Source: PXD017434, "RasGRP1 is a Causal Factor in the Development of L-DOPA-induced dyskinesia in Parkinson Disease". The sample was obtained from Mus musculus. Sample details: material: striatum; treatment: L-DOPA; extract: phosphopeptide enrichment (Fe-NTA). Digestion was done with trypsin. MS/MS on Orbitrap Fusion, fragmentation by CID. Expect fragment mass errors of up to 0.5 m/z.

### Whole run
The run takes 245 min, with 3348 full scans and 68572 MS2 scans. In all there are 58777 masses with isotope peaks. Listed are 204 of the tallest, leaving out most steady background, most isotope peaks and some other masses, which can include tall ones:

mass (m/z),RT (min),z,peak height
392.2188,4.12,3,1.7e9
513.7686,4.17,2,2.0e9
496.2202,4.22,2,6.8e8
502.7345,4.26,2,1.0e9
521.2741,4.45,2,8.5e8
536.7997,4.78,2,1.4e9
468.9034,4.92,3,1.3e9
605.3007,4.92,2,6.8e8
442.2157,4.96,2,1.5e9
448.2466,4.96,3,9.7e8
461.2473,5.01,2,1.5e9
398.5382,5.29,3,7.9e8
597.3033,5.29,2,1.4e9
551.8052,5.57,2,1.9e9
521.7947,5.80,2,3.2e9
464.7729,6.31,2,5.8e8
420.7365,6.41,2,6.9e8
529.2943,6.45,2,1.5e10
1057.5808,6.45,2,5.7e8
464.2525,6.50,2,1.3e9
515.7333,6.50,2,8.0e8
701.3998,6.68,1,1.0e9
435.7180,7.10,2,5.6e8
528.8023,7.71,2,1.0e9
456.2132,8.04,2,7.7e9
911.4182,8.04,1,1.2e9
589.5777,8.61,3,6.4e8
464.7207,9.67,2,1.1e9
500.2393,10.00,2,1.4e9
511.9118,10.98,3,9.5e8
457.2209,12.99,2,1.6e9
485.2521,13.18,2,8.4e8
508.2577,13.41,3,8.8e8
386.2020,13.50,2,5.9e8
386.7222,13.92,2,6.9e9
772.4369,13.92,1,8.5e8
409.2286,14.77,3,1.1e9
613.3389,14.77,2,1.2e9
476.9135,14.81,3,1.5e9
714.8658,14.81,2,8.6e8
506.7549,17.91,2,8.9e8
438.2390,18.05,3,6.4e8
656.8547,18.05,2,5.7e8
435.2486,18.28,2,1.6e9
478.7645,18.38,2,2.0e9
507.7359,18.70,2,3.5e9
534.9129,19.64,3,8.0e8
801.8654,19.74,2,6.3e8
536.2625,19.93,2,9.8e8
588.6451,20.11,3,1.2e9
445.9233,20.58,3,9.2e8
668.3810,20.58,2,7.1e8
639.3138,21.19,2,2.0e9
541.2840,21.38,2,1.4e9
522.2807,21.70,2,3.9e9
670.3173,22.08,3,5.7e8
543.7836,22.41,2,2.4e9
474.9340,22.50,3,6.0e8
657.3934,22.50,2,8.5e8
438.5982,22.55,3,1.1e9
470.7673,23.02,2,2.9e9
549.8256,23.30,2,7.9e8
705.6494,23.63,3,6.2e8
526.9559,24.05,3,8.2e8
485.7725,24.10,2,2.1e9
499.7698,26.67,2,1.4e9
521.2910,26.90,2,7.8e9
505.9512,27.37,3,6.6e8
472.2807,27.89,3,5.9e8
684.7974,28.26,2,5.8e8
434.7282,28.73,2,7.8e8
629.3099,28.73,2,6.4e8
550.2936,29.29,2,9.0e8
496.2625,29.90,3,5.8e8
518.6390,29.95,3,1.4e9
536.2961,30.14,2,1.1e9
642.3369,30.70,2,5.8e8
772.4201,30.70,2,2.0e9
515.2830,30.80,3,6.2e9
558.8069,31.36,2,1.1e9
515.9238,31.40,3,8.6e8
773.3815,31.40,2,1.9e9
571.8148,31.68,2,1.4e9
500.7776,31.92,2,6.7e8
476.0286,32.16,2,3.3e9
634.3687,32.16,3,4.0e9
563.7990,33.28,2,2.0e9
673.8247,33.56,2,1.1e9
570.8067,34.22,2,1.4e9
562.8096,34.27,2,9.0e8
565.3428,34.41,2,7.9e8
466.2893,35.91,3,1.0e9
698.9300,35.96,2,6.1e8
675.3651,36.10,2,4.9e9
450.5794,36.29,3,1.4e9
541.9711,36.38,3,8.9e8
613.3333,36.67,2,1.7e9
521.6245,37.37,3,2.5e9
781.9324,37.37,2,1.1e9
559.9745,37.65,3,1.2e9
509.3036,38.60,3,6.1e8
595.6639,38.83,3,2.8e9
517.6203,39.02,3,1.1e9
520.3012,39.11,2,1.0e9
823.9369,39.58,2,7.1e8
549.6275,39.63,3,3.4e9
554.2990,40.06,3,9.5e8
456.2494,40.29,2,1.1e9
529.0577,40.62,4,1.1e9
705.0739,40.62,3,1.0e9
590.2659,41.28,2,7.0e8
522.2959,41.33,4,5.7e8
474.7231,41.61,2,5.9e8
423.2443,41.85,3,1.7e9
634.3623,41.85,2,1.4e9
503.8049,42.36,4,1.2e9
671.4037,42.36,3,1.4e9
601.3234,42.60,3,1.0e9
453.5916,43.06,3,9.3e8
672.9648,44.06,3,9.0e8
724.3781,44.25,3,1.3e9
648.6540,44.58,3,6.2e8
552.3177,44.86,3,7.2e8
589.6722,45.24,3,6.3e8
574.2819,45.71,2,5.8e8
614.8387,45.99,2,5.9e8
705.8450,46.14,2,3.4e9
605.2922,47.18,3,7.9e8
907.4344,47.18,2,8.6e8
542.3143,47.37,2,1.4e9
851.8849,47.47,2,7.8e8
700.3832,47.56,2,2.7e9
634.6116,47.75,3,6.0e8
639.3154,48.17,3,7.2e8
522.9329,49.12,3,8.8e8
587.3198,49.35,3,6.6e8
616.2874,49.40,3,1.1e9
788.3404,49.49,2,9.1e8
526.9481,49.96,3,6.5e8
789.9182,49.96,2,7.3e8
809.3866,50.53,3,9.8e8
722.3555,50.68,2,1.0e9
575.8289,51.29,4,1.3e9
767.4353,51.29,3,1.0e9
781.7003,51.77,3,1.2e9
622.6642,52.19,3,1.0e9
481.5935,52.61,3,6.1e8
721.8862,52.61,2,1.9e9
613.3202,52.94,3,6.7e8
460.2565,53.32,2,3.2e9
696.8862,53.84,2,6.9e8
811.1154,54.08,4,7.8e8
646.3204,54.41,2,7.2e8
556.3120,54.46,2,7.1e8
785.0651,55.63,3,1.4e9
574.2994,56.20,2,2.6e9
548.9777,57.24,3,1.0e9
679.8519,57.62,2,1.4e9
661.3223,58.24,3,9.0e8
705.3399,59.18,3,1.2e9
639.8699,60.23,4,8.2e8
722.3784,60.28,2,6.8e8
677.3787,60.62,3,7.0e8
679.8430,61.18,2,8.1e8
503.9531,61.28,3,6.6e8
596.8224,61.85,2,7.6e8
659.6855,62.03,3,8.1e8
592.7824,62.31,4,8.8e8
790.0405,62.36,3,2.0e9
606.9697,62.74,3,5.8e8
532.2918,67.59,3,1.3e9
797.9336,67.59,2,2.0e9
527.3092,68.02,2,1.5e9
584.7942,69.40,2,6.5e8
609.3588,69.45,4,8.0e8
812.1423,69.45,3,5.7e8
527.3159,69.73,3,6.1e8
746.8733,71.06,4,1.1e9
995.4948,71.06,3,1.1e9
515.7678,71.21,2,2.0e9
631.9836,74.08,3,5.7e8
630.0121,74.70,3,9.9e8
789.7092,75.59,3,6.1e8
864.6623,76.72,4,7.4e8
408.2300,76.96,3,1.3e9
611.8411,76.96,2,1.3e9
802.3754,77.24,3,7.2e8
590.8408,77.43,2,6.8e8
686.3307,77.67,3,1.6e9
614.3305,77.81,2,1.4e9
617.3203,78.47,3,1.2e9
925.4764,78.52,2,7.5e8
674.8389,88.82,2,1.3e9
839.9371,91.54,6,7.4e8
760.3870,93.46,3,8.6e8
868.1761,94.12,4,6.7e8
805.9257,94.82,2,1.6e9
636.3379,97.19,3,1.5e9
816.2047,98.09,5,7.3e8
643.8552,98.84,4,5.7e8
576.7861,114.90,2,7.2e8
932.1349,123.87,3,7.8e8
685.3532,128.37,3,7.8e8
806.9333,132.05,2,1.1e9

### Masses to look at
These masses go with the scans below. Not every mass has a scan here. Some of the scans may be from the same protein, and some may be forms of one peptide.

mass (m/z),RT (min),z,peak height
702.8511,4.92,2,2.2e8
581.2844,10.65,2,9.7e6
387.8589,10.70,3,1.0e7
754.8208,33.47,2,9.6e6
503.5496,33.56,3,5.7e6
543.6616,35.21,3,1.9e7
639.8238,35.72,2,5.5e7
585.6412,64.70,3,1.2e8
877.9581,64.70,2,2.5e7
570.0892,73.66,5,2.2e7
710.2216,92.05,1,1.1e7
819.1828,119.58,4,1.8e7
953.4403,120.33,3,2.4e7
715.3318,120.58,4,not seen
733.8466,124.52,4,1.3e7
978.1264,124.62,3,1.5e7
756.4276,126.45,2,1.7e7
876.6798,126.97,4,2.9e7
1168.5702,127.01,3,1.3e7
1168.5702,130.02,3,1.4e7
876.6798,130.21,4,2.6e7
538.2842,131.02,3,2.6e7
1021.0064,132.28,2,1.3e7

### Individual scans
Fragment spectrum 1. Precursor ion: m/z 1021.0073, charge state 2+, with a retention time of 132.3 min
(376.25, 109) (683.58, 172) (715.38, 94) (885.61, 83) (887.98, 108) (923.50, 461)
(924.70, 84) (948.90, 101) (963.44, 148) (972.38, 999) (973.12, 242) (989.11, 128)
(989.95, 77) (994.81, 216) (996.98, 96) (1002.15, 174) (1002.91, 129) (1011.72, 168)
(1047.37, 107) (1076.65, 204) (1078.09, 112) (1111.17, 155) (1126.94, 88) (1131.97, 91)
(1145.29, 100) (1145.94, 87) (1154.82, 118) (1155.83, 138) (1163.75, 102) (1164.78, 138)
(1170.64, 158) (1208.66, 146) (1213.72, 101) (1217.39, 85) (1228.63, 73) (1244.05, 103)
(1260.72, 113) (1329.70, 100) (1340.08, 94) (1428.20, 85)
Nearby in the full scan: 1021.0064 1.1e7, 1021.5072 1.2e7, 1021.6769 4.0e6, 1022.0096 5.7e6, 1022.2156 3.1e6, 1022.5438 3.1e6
Possible identities: {"[TMT6plex]-SPSLS[Phospho]PSPPS[Phospho]PIEK[TMT6plex]": 0.40, "[TMT6plex]-S[Phospho]PSLSPSPPS[Phospho]PIEK[TMT6plex]": 0.30, "[TMT6plex]-SPSLS[Phospho]PS[Phospho]PPSPIEK[TMT6plex]": 0.05, "[TMT6plex]-SPSLSPS[Phospho]PPS[Phospho]PIEK[TMT6plex]": 0.05}
Localization is not certain.
Protein: Microtubule-associated protein 1B (Map1b, P14873), if the peptide is right
Peak identities (best match):
376.25 → y1
683.58 → b5-H3PO4
715.38 → y4
972.38 → precursor-H3PO4 2+
1076.65 → y7
1163.75 → y8
1228.63 → b10-H3PO4
1260.72 → y9
1329.70 → y10-H3PO4

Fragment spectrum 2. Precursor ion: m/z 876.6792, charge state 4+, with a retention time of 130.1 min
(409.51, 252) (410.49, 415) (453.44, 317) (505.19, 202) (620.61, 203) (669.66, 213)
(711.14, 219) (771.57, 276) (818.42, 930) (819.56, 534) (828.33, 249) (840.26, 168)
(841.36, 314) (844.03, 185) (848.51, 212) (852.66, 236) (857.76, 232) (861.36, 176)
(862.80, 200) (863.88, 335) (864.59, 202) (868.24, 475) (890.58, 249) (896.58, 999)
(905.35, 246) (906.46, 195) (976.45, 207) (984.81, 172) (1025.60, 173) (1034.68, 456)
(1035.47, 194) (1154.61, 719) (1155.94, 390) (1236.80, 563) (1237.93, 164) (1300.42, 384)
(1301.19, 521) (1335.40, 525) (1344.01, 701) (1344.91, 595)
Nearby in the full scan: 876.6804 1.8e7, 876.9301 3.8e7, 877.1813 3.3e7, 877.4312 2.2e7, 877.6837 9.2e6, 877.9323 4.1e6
Possible identities: {"[TMT6plex]-TLEVVS[Phospho]PSQSVTGSAGHTPYYQSPTDEK[TMT6plex]": 0.60, "[TMT6plex]-TLEVVSPS[Phospho]QSVTGSAGHTPYYQSPTDEK[TMT6plex]": 0.05, "[TMT6plex]-TLEVVSPSQSVTGSAGHT[Phospho]PYYQSPTDEK[TMT6plex]": 0.05, "[TMT6plex]-TLEVVSPSQS[Phospho]VTGSAGHTPYYQSPTDEK[TMT6plex]": 0.05}
Localization is not certain.
Protein: Microtubule-associated protein 1B (Map1b, P14873), if the peptide is right
Peak identities (best match):
453.44 → y6 2+
505.19 → y2
620.61 → y3 or b10-H3PO4 2+
771.57 → b5
818.42 → y5
819.56 → y5 13C
828.33 → b15-H3PO4 2+
841.36 → b14 2+
852.66 → precursor-H3PO4 4+
868.24 → b15-H2O 2+
896.58 → b16-H2O 2+
905.35 → y6 or b16 2+
1025.60 → y17-H2O 2+
1034.68 → y17 2+
1154.61 → b20 2+
1300.42 → b22 2+
1344.01 → b23 2+

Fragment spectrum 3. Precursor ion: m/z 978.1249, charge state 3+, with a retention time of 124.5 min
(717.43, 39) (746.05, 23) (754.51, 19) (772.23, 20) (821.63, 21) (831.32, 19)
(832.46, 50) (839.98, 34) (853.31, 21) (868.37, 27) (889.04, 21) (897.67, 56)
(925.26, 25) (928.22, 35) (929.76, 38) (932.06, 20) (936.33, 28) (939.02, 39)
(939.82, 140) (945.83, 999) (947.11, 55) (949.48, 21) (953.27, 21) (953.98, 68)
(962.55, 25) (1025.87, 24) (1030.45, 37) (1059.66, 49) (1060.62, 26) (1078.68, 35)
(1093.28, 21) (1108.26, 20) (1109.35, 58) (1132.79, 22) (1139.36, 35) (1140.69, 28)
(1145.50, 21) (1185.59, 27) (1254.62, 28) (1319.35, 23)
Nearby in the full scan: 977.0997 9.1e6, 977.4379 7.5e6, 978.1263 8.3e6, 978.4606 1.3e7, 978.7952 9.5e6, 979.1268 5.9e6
Possible identities: {"[TMT6plex]-RES[Phospho]VVSGDDRAEEDMDDVLEK[TMT6plex]": 0.50, "[TMT6plex]-RESVVS[Phospho]GDDRAEEDMDDVLEK[TMT6plex]": 0.40}
Localization is not certain.
Protein: Microtubule-associated protein 1B (Map1b, P14873)
Peak identities (best match):
717.43 → y4
821.63 → b13-H3PO4 2+
832.46 → y5
839.98 → y12 2+
945.83 → precursor-H3PO4 3+
949.48 → b6-H2O
1059.66 → b17-H3PO4 2+
1139.36 → b8
1254.62 → b9

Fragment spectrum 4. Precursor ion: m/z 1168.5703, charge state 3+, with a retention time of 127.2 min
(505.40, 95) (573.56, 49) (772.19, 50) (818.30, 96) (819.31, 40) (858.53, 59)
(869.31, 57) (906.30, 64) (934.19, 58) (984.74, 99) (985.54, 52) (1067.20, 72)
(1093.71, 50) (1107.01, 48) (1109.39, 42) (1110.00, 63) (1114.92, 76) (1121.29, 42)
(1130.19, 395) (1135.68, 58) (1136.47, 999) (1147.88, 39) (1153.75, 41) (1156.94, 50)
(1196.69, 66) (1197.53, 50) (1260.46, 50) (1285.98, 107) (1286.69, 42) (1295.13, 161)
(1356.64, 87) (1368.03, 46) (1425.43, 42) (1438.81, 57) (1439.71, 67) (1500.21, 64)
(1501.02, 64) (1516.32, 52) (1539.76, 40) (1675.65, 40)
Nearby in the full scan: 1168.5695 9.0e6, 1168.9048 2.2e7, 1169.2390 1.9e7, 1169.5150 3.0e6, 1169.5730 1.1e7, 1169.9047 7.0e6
Possible identities: {"[TMT6plex]-TLEVVSPSQSVTGSAGHTPYYQS[Phospho]PTDEK[TMT6plex]": 0.85}
Protein: Microtubule-associated protein 1B (Map1b, P14873)
Peak identities:
505.40 → y2
818.30 → y5
819.31 → y5 13C
858.53 → b6
934.19 → b17 2+
984.74 → b18 2+
1153.75 → b9-NH3
1260.46 → b22 2+
1295.13 → b23-H3PO4 2+
1356.64 → b11
1438.81 → y10-H3PO4
1439.71 → y9
1500.21 → b26 2+
1539.76 → y11-H3PO4

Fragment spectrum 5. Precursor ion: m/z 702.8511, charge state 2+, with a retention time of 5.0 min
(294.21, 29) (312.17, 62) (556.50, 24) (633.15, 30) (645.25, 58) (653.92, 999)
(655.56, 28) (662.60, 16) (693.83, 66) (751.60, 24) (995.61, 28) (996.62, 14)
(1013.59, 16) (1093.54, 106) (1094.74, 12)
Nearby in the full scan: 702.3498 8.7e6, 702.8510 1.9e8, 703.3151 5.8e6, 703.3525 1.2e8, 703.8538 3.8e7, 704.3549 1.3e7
Possible identities: {"[TMT6plex]-SRT[Phospho]PVQDHR": 0.65, "[TMT6plex]-S[Phospho]RTPVQDHR": 0.25}
Localization is not certain.
Protein: Microtubule-associated protein 1B (Map1b, P14873)
Peak identities (best match):
294.21 → y2-H2O
312.17 → y2
556.50 → b3-H3PO4
653.92 → precursor-H3PO4 2+
693.83 → precursor-H2O 2+
995.61 → b7-H3PO4
996.62 → b7-H3PO4 13C
1093.54 → b7
1094.74 → b7 13C

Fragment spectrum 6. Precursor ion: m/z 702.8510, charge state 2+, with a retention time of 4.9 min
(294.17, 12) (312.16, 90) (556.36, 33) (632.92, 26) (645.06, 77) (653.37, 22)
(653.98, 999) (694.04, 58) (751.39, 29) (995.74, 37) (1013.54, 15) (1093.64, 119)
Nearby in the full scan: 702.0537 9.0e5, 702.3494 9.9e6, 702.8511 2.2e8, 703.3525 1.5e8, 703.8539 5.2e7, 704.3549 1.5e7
Possible identities: {"[TMT6plex]-SRT[Phospho]PVQDHR": 0.65, "[TMT6plex]-S[Phospho]RTPVQDHR": 0.25}
Localization is not certain.
Protein: Microtubule-associated protein 1B (Map1b, P14873)
Peak identities (best match):
294.17 → y2-H2O
312.16 → y2
556.36 → b3-H3PO4
653.37 → b4-H3PO4
653.98 → precursor-H3PO4 2+
694.04 → precursor-H2O 2+
995.74 → b7-H3PO4
1093.64 → b7

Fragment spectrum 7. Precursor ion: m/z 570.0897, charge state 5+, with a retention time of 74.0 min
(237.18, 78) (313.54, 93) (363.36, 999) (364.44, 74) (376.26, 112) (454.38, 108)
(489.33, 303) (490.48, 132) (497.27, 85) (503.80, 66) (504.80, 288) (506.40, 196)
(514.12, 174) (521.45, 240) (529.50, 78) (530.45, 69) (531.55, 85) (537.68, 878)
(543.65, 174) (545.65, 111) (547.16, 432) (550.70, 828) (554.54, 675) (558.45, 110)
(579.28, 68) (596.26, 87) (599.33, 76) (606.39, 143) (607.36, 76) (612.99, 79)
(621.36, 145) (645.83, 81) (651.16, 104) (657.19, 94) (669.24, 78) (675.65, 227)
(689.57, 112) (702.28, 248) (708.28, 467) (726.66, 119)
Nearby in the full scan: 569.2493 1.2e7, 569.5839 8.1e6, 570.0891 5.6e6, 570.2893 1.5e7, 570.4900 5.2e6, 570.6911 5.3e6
Possible identities: {"[TMT6plex]-HSPTEDDES[Phospho]AK[TMT6plex]AEADVHLK[TMT6plex]": 0.60, "[TMT6plex]-HS[Phospho]PTEDDESAK[TMT6plex]AEADVHLK[TMT6plex]": 0.30, "[TMT6plex]-HSPT[Phospho]EDDESAK[TMT6plex]AEADVHLK[TMT6plex]": 0.10}
Localization is not certain.
Protein: Microtubule-associated protein 1B (Map1b, P14873)
Peak identities (best match):
363.36 → y4 2+
376.26 → y1
454.38 → b2
489.33 → y2
490.48 → y2 13C
506.40 → b7 2+
514.12 → y10 3+
550.70 → precursor-H3PO4 5+
612.99 → y12 3+
651.16 → y13 3+
689.57 → y14 3+ or b10 2+
708.28 → b15 3+

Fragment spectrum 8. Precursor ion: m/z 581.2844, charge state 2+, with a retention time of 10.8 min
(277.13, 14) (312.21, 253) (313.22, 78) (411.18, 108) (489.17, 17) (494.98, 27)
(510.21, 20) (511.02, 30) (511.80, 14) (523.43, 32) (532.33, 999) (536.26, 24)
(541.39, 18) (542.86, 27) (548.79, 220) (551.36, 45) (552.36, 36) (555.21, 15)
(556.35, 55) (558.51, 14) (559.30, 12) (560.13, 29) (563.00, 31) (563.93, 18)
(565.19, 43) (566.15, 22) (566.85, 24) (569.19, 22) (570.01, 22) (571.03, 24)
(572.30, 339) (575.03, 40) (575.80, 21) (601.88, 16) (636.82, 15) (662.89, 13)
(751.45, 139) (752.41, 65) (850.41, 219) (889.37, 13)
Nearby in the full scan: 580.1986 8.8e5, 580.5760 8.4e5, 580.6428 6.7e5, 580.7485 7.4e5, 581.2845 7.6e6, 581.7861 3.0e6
Possible identities: {"[TMT6plex]-T[Phospho]PVQDHR": 0.90}
Protein: Microtubule-associated protein 1B (Map1b, P14873)
Peak identities:
312.21 → y2
411.18 → b1
532.33 → precursor-H3PO4 2+
572.30 → precursor-H2O 2+
751.45 → y6
850.41 → b5
889.37 → b6-H3PO4

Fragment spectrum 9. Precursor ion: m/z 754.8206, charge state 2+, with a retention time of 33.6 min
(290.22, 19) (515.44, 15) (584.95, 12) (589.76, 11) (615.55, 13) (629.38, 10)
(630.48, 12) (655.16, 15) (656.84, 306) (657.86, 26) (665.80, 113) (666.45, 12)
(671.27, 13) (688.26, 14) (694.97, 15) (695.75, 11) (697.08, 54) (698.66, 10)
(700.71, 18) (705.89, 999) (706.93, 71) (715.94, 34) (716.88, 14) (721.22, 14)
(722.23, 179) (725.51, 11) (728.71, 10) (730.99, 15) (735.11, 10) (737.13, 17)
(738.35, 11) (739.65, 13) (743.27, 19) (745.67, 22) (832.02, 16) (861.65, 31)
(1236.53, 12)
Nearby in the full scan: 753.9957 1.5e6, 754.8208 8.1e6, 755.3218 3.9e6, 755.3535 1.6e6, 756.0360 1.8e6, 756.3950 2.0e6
Possible identities: {"[TMT6plex]-RES[Phospho]VVS[Phospho]GDDR": 0.98}
Protein: Microtubule-associated protein 1B (Map1b, P14873)
Peak identities:
705.89 → precursor-H3PO4 2+
745.67 → precursor-H2O 2+
1236.53 → b9-H3PO4

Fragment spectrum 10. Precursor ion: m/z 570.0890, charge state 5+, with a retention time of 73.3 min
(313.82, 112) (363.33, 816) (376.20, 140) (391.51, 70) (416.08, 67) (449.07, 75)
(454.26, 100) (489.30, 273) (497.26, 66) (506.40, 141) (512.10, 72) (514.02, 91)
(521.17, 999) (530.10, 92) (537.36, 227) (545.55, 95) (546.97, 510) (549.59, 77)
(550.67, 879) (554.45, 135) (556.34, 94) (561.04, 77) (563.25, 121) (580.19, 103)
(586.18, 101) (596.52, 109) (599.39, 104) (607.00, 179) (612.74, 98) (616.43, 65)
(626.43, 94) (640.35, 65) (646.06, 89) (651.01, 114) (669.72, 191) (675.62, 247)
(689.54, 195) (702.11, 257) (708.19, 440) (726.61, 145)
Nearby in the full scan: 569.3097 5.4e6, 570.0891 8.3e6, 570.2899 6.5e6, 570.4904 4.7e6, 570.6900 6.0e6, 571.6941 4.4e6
Possible identities: {"[TMT6plex]-HSPTEDDES[Phospho]AK[TMT6plex]AEADVHLK[TMT6plex]": 0.75, "[TMT6plex]-HS[Phospho]PTEDDESAK[TMT6plex]AEADVHLK[TMT6plex]": 0.15, "[TMT6plex]-HSPT[Phospho]EDDESAK[TMT6plex]AEADVHLK[TMT6plex]": 0.10}
Localization is not certain.
Protein: Microtubule-associated protein 1B (Map1b, P14873)
Peak identities (best match):
313.82 → y3 2+
363.33 → y4 2+
376.20 → y1
391.51 → b5 2+
454.26 → b2
489.30 → y2
506.40 → b7 2+
550.67 → precursor-H3PO4 5+
626.43 → y3
689.54 → y14 3+ or b10 2+
708.19 → b15 3+

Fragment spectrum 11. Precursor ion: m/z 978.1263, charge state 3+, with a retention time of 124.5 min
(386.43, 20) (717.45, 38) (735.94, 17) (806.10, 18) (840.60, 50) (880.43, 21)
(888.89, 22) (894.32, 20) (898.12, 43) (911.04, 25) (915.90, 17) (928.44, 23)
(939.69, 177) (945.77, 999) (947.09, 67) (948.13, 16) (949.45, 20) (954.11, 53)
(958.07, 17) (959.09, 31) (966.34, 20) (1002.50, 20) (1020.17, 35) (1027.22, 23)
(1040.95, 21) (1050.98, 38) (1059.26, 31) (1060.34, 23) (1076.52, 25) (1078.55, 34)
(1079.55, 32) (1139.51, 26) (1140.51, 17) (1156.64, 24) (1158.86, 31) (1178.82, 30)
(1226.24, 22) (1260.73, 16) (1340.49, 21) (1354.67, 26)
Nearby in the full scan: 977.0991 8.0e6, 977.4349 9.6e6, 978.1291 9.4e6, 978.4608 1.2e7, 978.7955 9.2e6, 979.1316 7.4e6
Possible identities: {"[TMT6plex]-RES[Phospho]VVSGDDRAEEDMDDVLEK[TMT6plex]": 0.95}
Protein: Microtubule-associated protein 1B (Map1b, P14873)
Peak identities:
717.45 → y4
880.43 → b5
939.69 → a6
945.77 → precursor-H3PO4 3+
1027.22 → y16 2+
1050.98 → b16 2+
1059.26 → b17-H3PO4 2+
1076.52 → y17 2+
1078.55 → y7
1139.51 → b8
1140.51 → b8 13C
1156.64 → b9-H3PO4

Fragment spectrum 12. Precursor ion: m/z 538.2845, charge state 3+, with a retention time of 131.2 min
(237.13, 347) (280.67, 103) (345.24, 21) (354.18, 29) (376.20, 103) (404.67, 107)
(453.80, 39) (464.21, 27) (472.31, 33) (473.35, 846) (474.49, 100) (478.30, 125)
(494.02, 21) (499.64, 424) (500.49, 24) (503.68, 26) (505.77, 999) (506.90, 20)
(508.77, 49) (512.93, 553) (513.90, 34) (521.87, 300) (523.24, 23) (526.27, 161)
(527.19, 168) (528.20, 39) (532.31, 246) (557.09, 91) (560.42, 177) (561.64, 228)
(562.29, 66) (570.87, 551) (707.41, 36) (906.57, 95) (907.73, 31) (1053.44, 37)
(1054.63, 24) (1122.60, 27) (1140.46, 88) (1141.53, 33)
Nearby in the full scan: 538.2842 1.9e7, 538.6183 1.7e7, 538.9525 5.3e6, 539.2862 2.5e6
Possible identities: {"[TMT6plex]-SIS[Phospho]PPDFSPK[TMT6plex]": 0.80, "[TMT6plex]-S[Phospho]ISPPDFSPK[TMT6plex]": 0.20}
Localization is not certain.
Protein: Microtubule-associated protein 1B (Map1b, P14873)
Peak identities (best match):
237.13 → y2 2+
280.67 → y3 2+
354.18 → y4 2+
376.20 → y1
404.67 → b6-H3PO4 2+
453.80 → b6 2+
473.35 → y2
474.49 → y2 13C
478.30 → b7-H3PO4 2+
505.77 → precursor-H3PO4 3+
508.77 → y7 2+
521.87 → b8-H3PO4 2+
527.19 → b7 2+
532.31 → precursor-H2O 3+
560.42 → y3
561.64 → b8-H2O 2+
570.87 → b8 2+
707.41 → y4
906.57 → b6
907.73 → b6 13C
1053.44 → b7
1054.63 → b7 13C
1122.60 → b8-H2O
1140.46 → b8
1141.53 → b8 13C

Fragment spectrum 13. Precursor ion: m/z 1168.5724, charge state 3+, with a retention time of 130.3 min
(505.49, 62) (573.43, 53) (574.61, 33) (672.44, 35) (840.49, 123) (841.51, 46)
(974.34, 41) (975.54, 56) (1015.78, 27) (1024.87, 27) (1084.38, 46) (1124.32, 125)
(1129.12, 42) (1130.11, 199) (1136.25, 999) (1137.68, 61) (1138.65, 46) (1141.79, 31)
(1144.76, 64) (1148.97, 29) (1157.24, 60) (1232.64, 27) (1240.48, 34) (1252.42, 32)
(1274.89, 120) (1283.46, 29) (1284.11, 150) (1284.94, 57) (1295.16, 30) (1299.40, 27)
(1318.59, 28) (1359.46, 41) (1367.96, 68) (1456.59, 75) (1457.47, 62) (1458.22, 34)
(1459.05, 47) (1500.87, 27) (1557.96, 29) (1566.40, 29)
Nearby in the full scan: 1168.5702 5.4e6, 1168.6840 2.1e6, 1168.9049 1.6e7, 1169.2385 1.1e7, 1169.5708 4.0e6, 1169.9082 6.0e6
Possible identities: {"[TMT6plex]-TLEVVS[Phospho]PSQSVTGSAGHTPYYQSPTDEK[TMT6plex]": 0.75}
Protein: Microtubule-associated protein 1B (Map1b, P14873), if the peptide is right
Peak identities:
505.49 → y2
573.43 → b3
672.44 → b4
840.49 → b6-H3PO4
1084.38 → y18 2+
1136.25 → precursor-H3PO4 3+
1232.64 → b9-H2O
1274.89 → y22-H2O 2+
1284.11 → y22 2+
1367.96 → y24-H3PO4 2+
1456.59 → y10
1457.47 → y10 13C
1557.96 → y11

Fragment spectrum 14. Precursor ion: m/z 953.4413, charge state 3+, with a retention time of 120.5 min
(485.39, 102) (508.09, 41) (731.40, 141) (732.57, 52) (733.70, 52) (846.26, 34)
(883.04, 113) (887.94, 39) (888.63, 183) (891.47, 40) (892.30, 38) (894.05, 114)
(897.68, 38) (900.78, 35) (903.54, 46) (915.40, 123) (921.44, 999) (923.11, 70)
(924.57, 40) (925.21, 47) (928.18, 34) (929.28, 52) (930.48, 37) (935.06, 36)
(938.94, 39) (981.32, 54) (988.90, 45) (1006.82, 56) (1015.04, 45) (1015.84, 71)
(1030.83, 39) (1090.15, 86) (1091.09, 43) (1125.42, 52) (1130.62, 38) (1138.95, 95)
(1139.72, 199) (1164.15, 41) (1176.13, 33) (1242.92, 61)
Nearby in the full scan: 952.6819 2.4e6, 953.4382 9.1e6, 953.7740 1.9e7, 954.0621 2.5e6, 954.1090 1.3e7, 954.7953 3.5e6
Possible identities: {"[TMT6plex]-SVS[Phospho]PGVTQAVVEEHC[Carbamidomethyl]AS[Phospho]PEEK[TMT6plex]": 0.55, "[TMT6plex]-S[Phospho]VSPGVTQAVVEEHC[Carbamidomethyl]AS[Phospho]PEEK[TMT6plex]": 0.15, "[TMT6plex]-SVS[Phospho]PGVT[Phospho]QAVVEEHC[Carbamidomethyl]ASPEEK[TMT6plex]": 0.05, "[TMT6plex]-SVSPGVT[Phospho]QAVVEEHC[Carbamidomethyl]AS[Phospho]PEEK[TMT6plex]": 0.05}
Localization is not certain.
Protein: Microtubule-associated protein 1B (Map1b, P14873)
Peak identities (best match):
485.39 → b3-H3PO4 or y6 2+
731.40 → y4
888.63 → y13-H2O 2+
897.68 → y13 2+
1090.15 → y17 2+
1138.95 → y18 2+

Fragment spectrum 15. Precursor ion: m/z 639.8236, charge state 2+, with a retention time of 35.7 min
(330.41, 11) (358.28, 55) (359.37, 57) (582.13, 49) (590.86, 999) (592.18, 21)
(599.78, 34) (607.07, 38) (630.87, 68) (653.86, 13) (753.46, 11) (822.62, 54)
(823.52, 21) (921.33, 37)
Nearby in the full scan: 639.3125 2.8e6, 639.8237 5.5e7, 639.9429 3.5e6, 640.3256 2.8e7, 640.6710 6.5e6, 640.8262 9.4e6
Possible identities: {"[TMT6plex]-QPGIQS[Phospho]PSR": 0.98}
Protein: Microtubule-associated protein 1B (Map1b, P14873)
Peak identities:
358.28 → b1
359.37 → y3
590.86 → precursor-H3PO4 2+
630.87 → precursor-H2O 2+
753.46 → b5
822.62 → b6-H3PO4
921.33 → y8

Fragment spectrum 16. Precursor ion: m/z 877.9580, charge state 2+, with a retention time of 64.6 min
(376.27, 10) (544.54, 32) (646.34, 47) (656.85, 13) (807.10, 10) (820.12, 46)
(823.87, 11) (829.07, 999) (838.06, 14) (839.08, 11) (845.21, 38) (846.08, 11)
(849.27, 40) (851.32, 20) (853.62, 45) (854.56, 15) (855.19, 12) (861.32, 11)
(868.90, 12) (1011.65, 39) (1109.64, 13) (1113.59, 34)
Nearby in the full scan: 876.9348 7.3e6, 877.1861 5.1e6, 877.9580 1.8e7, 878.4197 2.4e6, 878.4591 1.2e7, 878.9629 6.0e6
Possible identities: {"[TMT6plex]-DVSDERLS[Phospho]PAK[TMT6plex]": 0.90}
Protein: Microtubule-associated protein 1B (Map1b, P14873)
Peak identities:
376.27 → y1
544.54 → y3
646.34 → b4
829.07 → precursor-H3PO4 2+
1011.65 → y7-H3PO4
1113.59 → b8-H3PO4

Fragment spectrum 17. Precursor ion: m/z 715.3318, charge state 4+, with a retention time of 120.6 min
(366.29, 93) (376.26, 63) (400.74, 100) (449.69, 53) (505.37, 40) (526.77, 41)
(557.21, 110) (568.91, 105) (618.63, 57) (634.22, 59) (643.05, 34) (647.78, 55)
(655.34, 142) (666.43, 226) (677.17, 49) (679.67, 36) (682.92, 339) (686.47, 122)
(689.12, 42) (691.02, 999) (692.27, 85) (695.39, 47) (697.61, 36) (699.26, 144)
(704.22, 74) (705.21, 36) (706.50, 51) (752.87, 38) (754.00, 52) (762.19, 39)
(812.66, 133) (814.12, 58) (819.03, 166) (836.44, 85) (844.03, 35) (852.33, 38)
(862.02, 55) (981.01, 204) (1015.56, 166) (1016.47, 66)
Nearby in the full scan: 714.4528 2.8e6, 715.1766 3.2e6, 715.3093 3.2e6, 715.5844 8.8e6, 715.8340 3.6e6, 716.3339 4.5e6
Possible identities: {"[TMT6plex]-SVS[Phospho]PGVTQAVVEEHC[Carbamidomethyl]AS[Phospho]PEEK[TMT6plex]": 0.75, "[TMT6plex]-S[Phospho]VSPGVTQAVVEEHC[Carbamidomethyl]AS[Phospho]PEEK[TMT6plex]": 0.10}
Localization is not certain.
Protein: Microtubule-associated protein 1B (Map1b, P14873)
Peak identities (best match):
366.29 → y4 2+
376.26 → y1
400.74 → y5-H3PO4 2+
449.69 → y5 2+
505.37 → y2
691.02 → precursor-H3PO4 4+
812.66 → y11 2+
836.44 → b6
862.02 → y12 2+
981.01 → b16 2+
1015.56 → b17-H3PO4 2+

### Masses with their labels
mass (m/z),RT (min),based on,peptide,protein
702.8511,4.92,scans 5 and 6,[TMT6plex]-SRT[Phospho]PVQDHR (site uncertain),Map1b
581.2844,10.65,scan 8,[TMT6plex]-T[Phospho]PVQDHR,Map1b
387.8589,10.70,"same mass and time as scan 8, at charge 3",[TMT6plex]-T[Phospho]PVQDHR,Map1b
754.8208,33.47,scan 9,[TMT6plex]-RES[Phospho]VVS[Phospho]GDDR,Map1b
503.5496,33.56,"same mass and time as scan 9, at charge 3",[TMT6plex]-RES[Phospho]VVS[Phospho]GDDR,Map1b
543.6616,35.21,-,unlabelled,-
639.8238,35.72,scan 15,[TMT6plex]-QPGIQS[Phospho]PSR,Map1b
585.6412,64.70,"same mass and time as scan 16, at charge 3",[TMT6plex]-DVSDERLS[Phospho]PAK[TMT6plex],Map1b
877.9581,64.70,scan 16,[TMT6plex]-DVSDERLS[Phospho]PAK[TMT6plex],Map1b
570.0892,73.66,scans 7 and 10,[TMT6plex]-HSPTEDDES[Phospho]AK[TMT6plex]AEADVHLK[TMT6plex] (site uncertain),Map1b
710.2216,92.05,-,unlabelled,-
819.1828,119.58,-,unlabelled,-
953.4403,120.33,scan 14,[TMT6plex]-SVS[Phospho]PGVTQAVVEEHC[Carbamidomethyl]AS[Phospho]PEEK[TMT6plex] (site uncertain),Map1b
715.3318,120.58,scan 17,[TMT6plex]-SVS[Phospho]PGVTQAVVEEHC[Carbamidomethyl]AS[Phospho]PEEK[TMT6plex] (site uncertain),Map1b
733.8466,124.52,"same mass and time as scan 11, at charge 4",[TMT6plex]-RES[Phospho]VVSGDDRAEEDMDDVLEK[TMT6plex],Map1b
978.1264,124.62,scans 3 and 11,[TMT6plex]-RES[Phospho]VVSGDDRAEEDMDDVLEK[TMT6plex],Map1b
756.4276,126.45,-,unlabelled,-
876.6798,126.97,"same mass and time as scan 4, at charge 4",[TMT6plex]-TLEVVSPSQSVTGSAGHTPYYQS[Phospho]PTDEK[TMT6plex],Map1b
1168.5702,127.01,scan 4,[TMT6plex]-TLEVVSPSQSVTGSAGHTPYYQS[Phospho]PTDEK[TMT6plex],Map1b
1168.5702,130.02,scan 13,[TMT6plex]-TLEVVS[Phospho]PSQSVTGSAGHTPYYQSPTDEK[TMT6plex] (uncertain),"Map1b, if the peptide is right"
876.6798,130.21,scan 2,[TMT6plex]-TLEVVS[Phospho]PSQSVTGSAGHTPYYQSPTDEK[TMT6plex] (uncertain),"Map1b, if the peptide is right"
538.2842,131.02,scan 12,[TMT6plex]-SIS[Phospho]PPDFSPK[TMT6plex] (site uncertain),Map1b
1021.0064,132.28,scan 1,[TMT6plex]-SPSLS[Phospho]PSPPS[Phospho]PIEK[TMT6plex] (only a guess),"Map1b, if the peptide is right"

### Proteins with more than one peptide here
- Scans 3, 4, 5, 6, 7, 8, 9, 10, 11, 12, 14, 15, 16 and 17: 10 peptides of Microtubule-associated protein 1B (Map1b, P14873). These scans cover residues 966-984, 987-1007, 1068-1076, 1240-1250, 1291-1339, 1614-1623 and 1627-1635 of its 2464 residues. Scans 1, 2 and 13 may belong here too.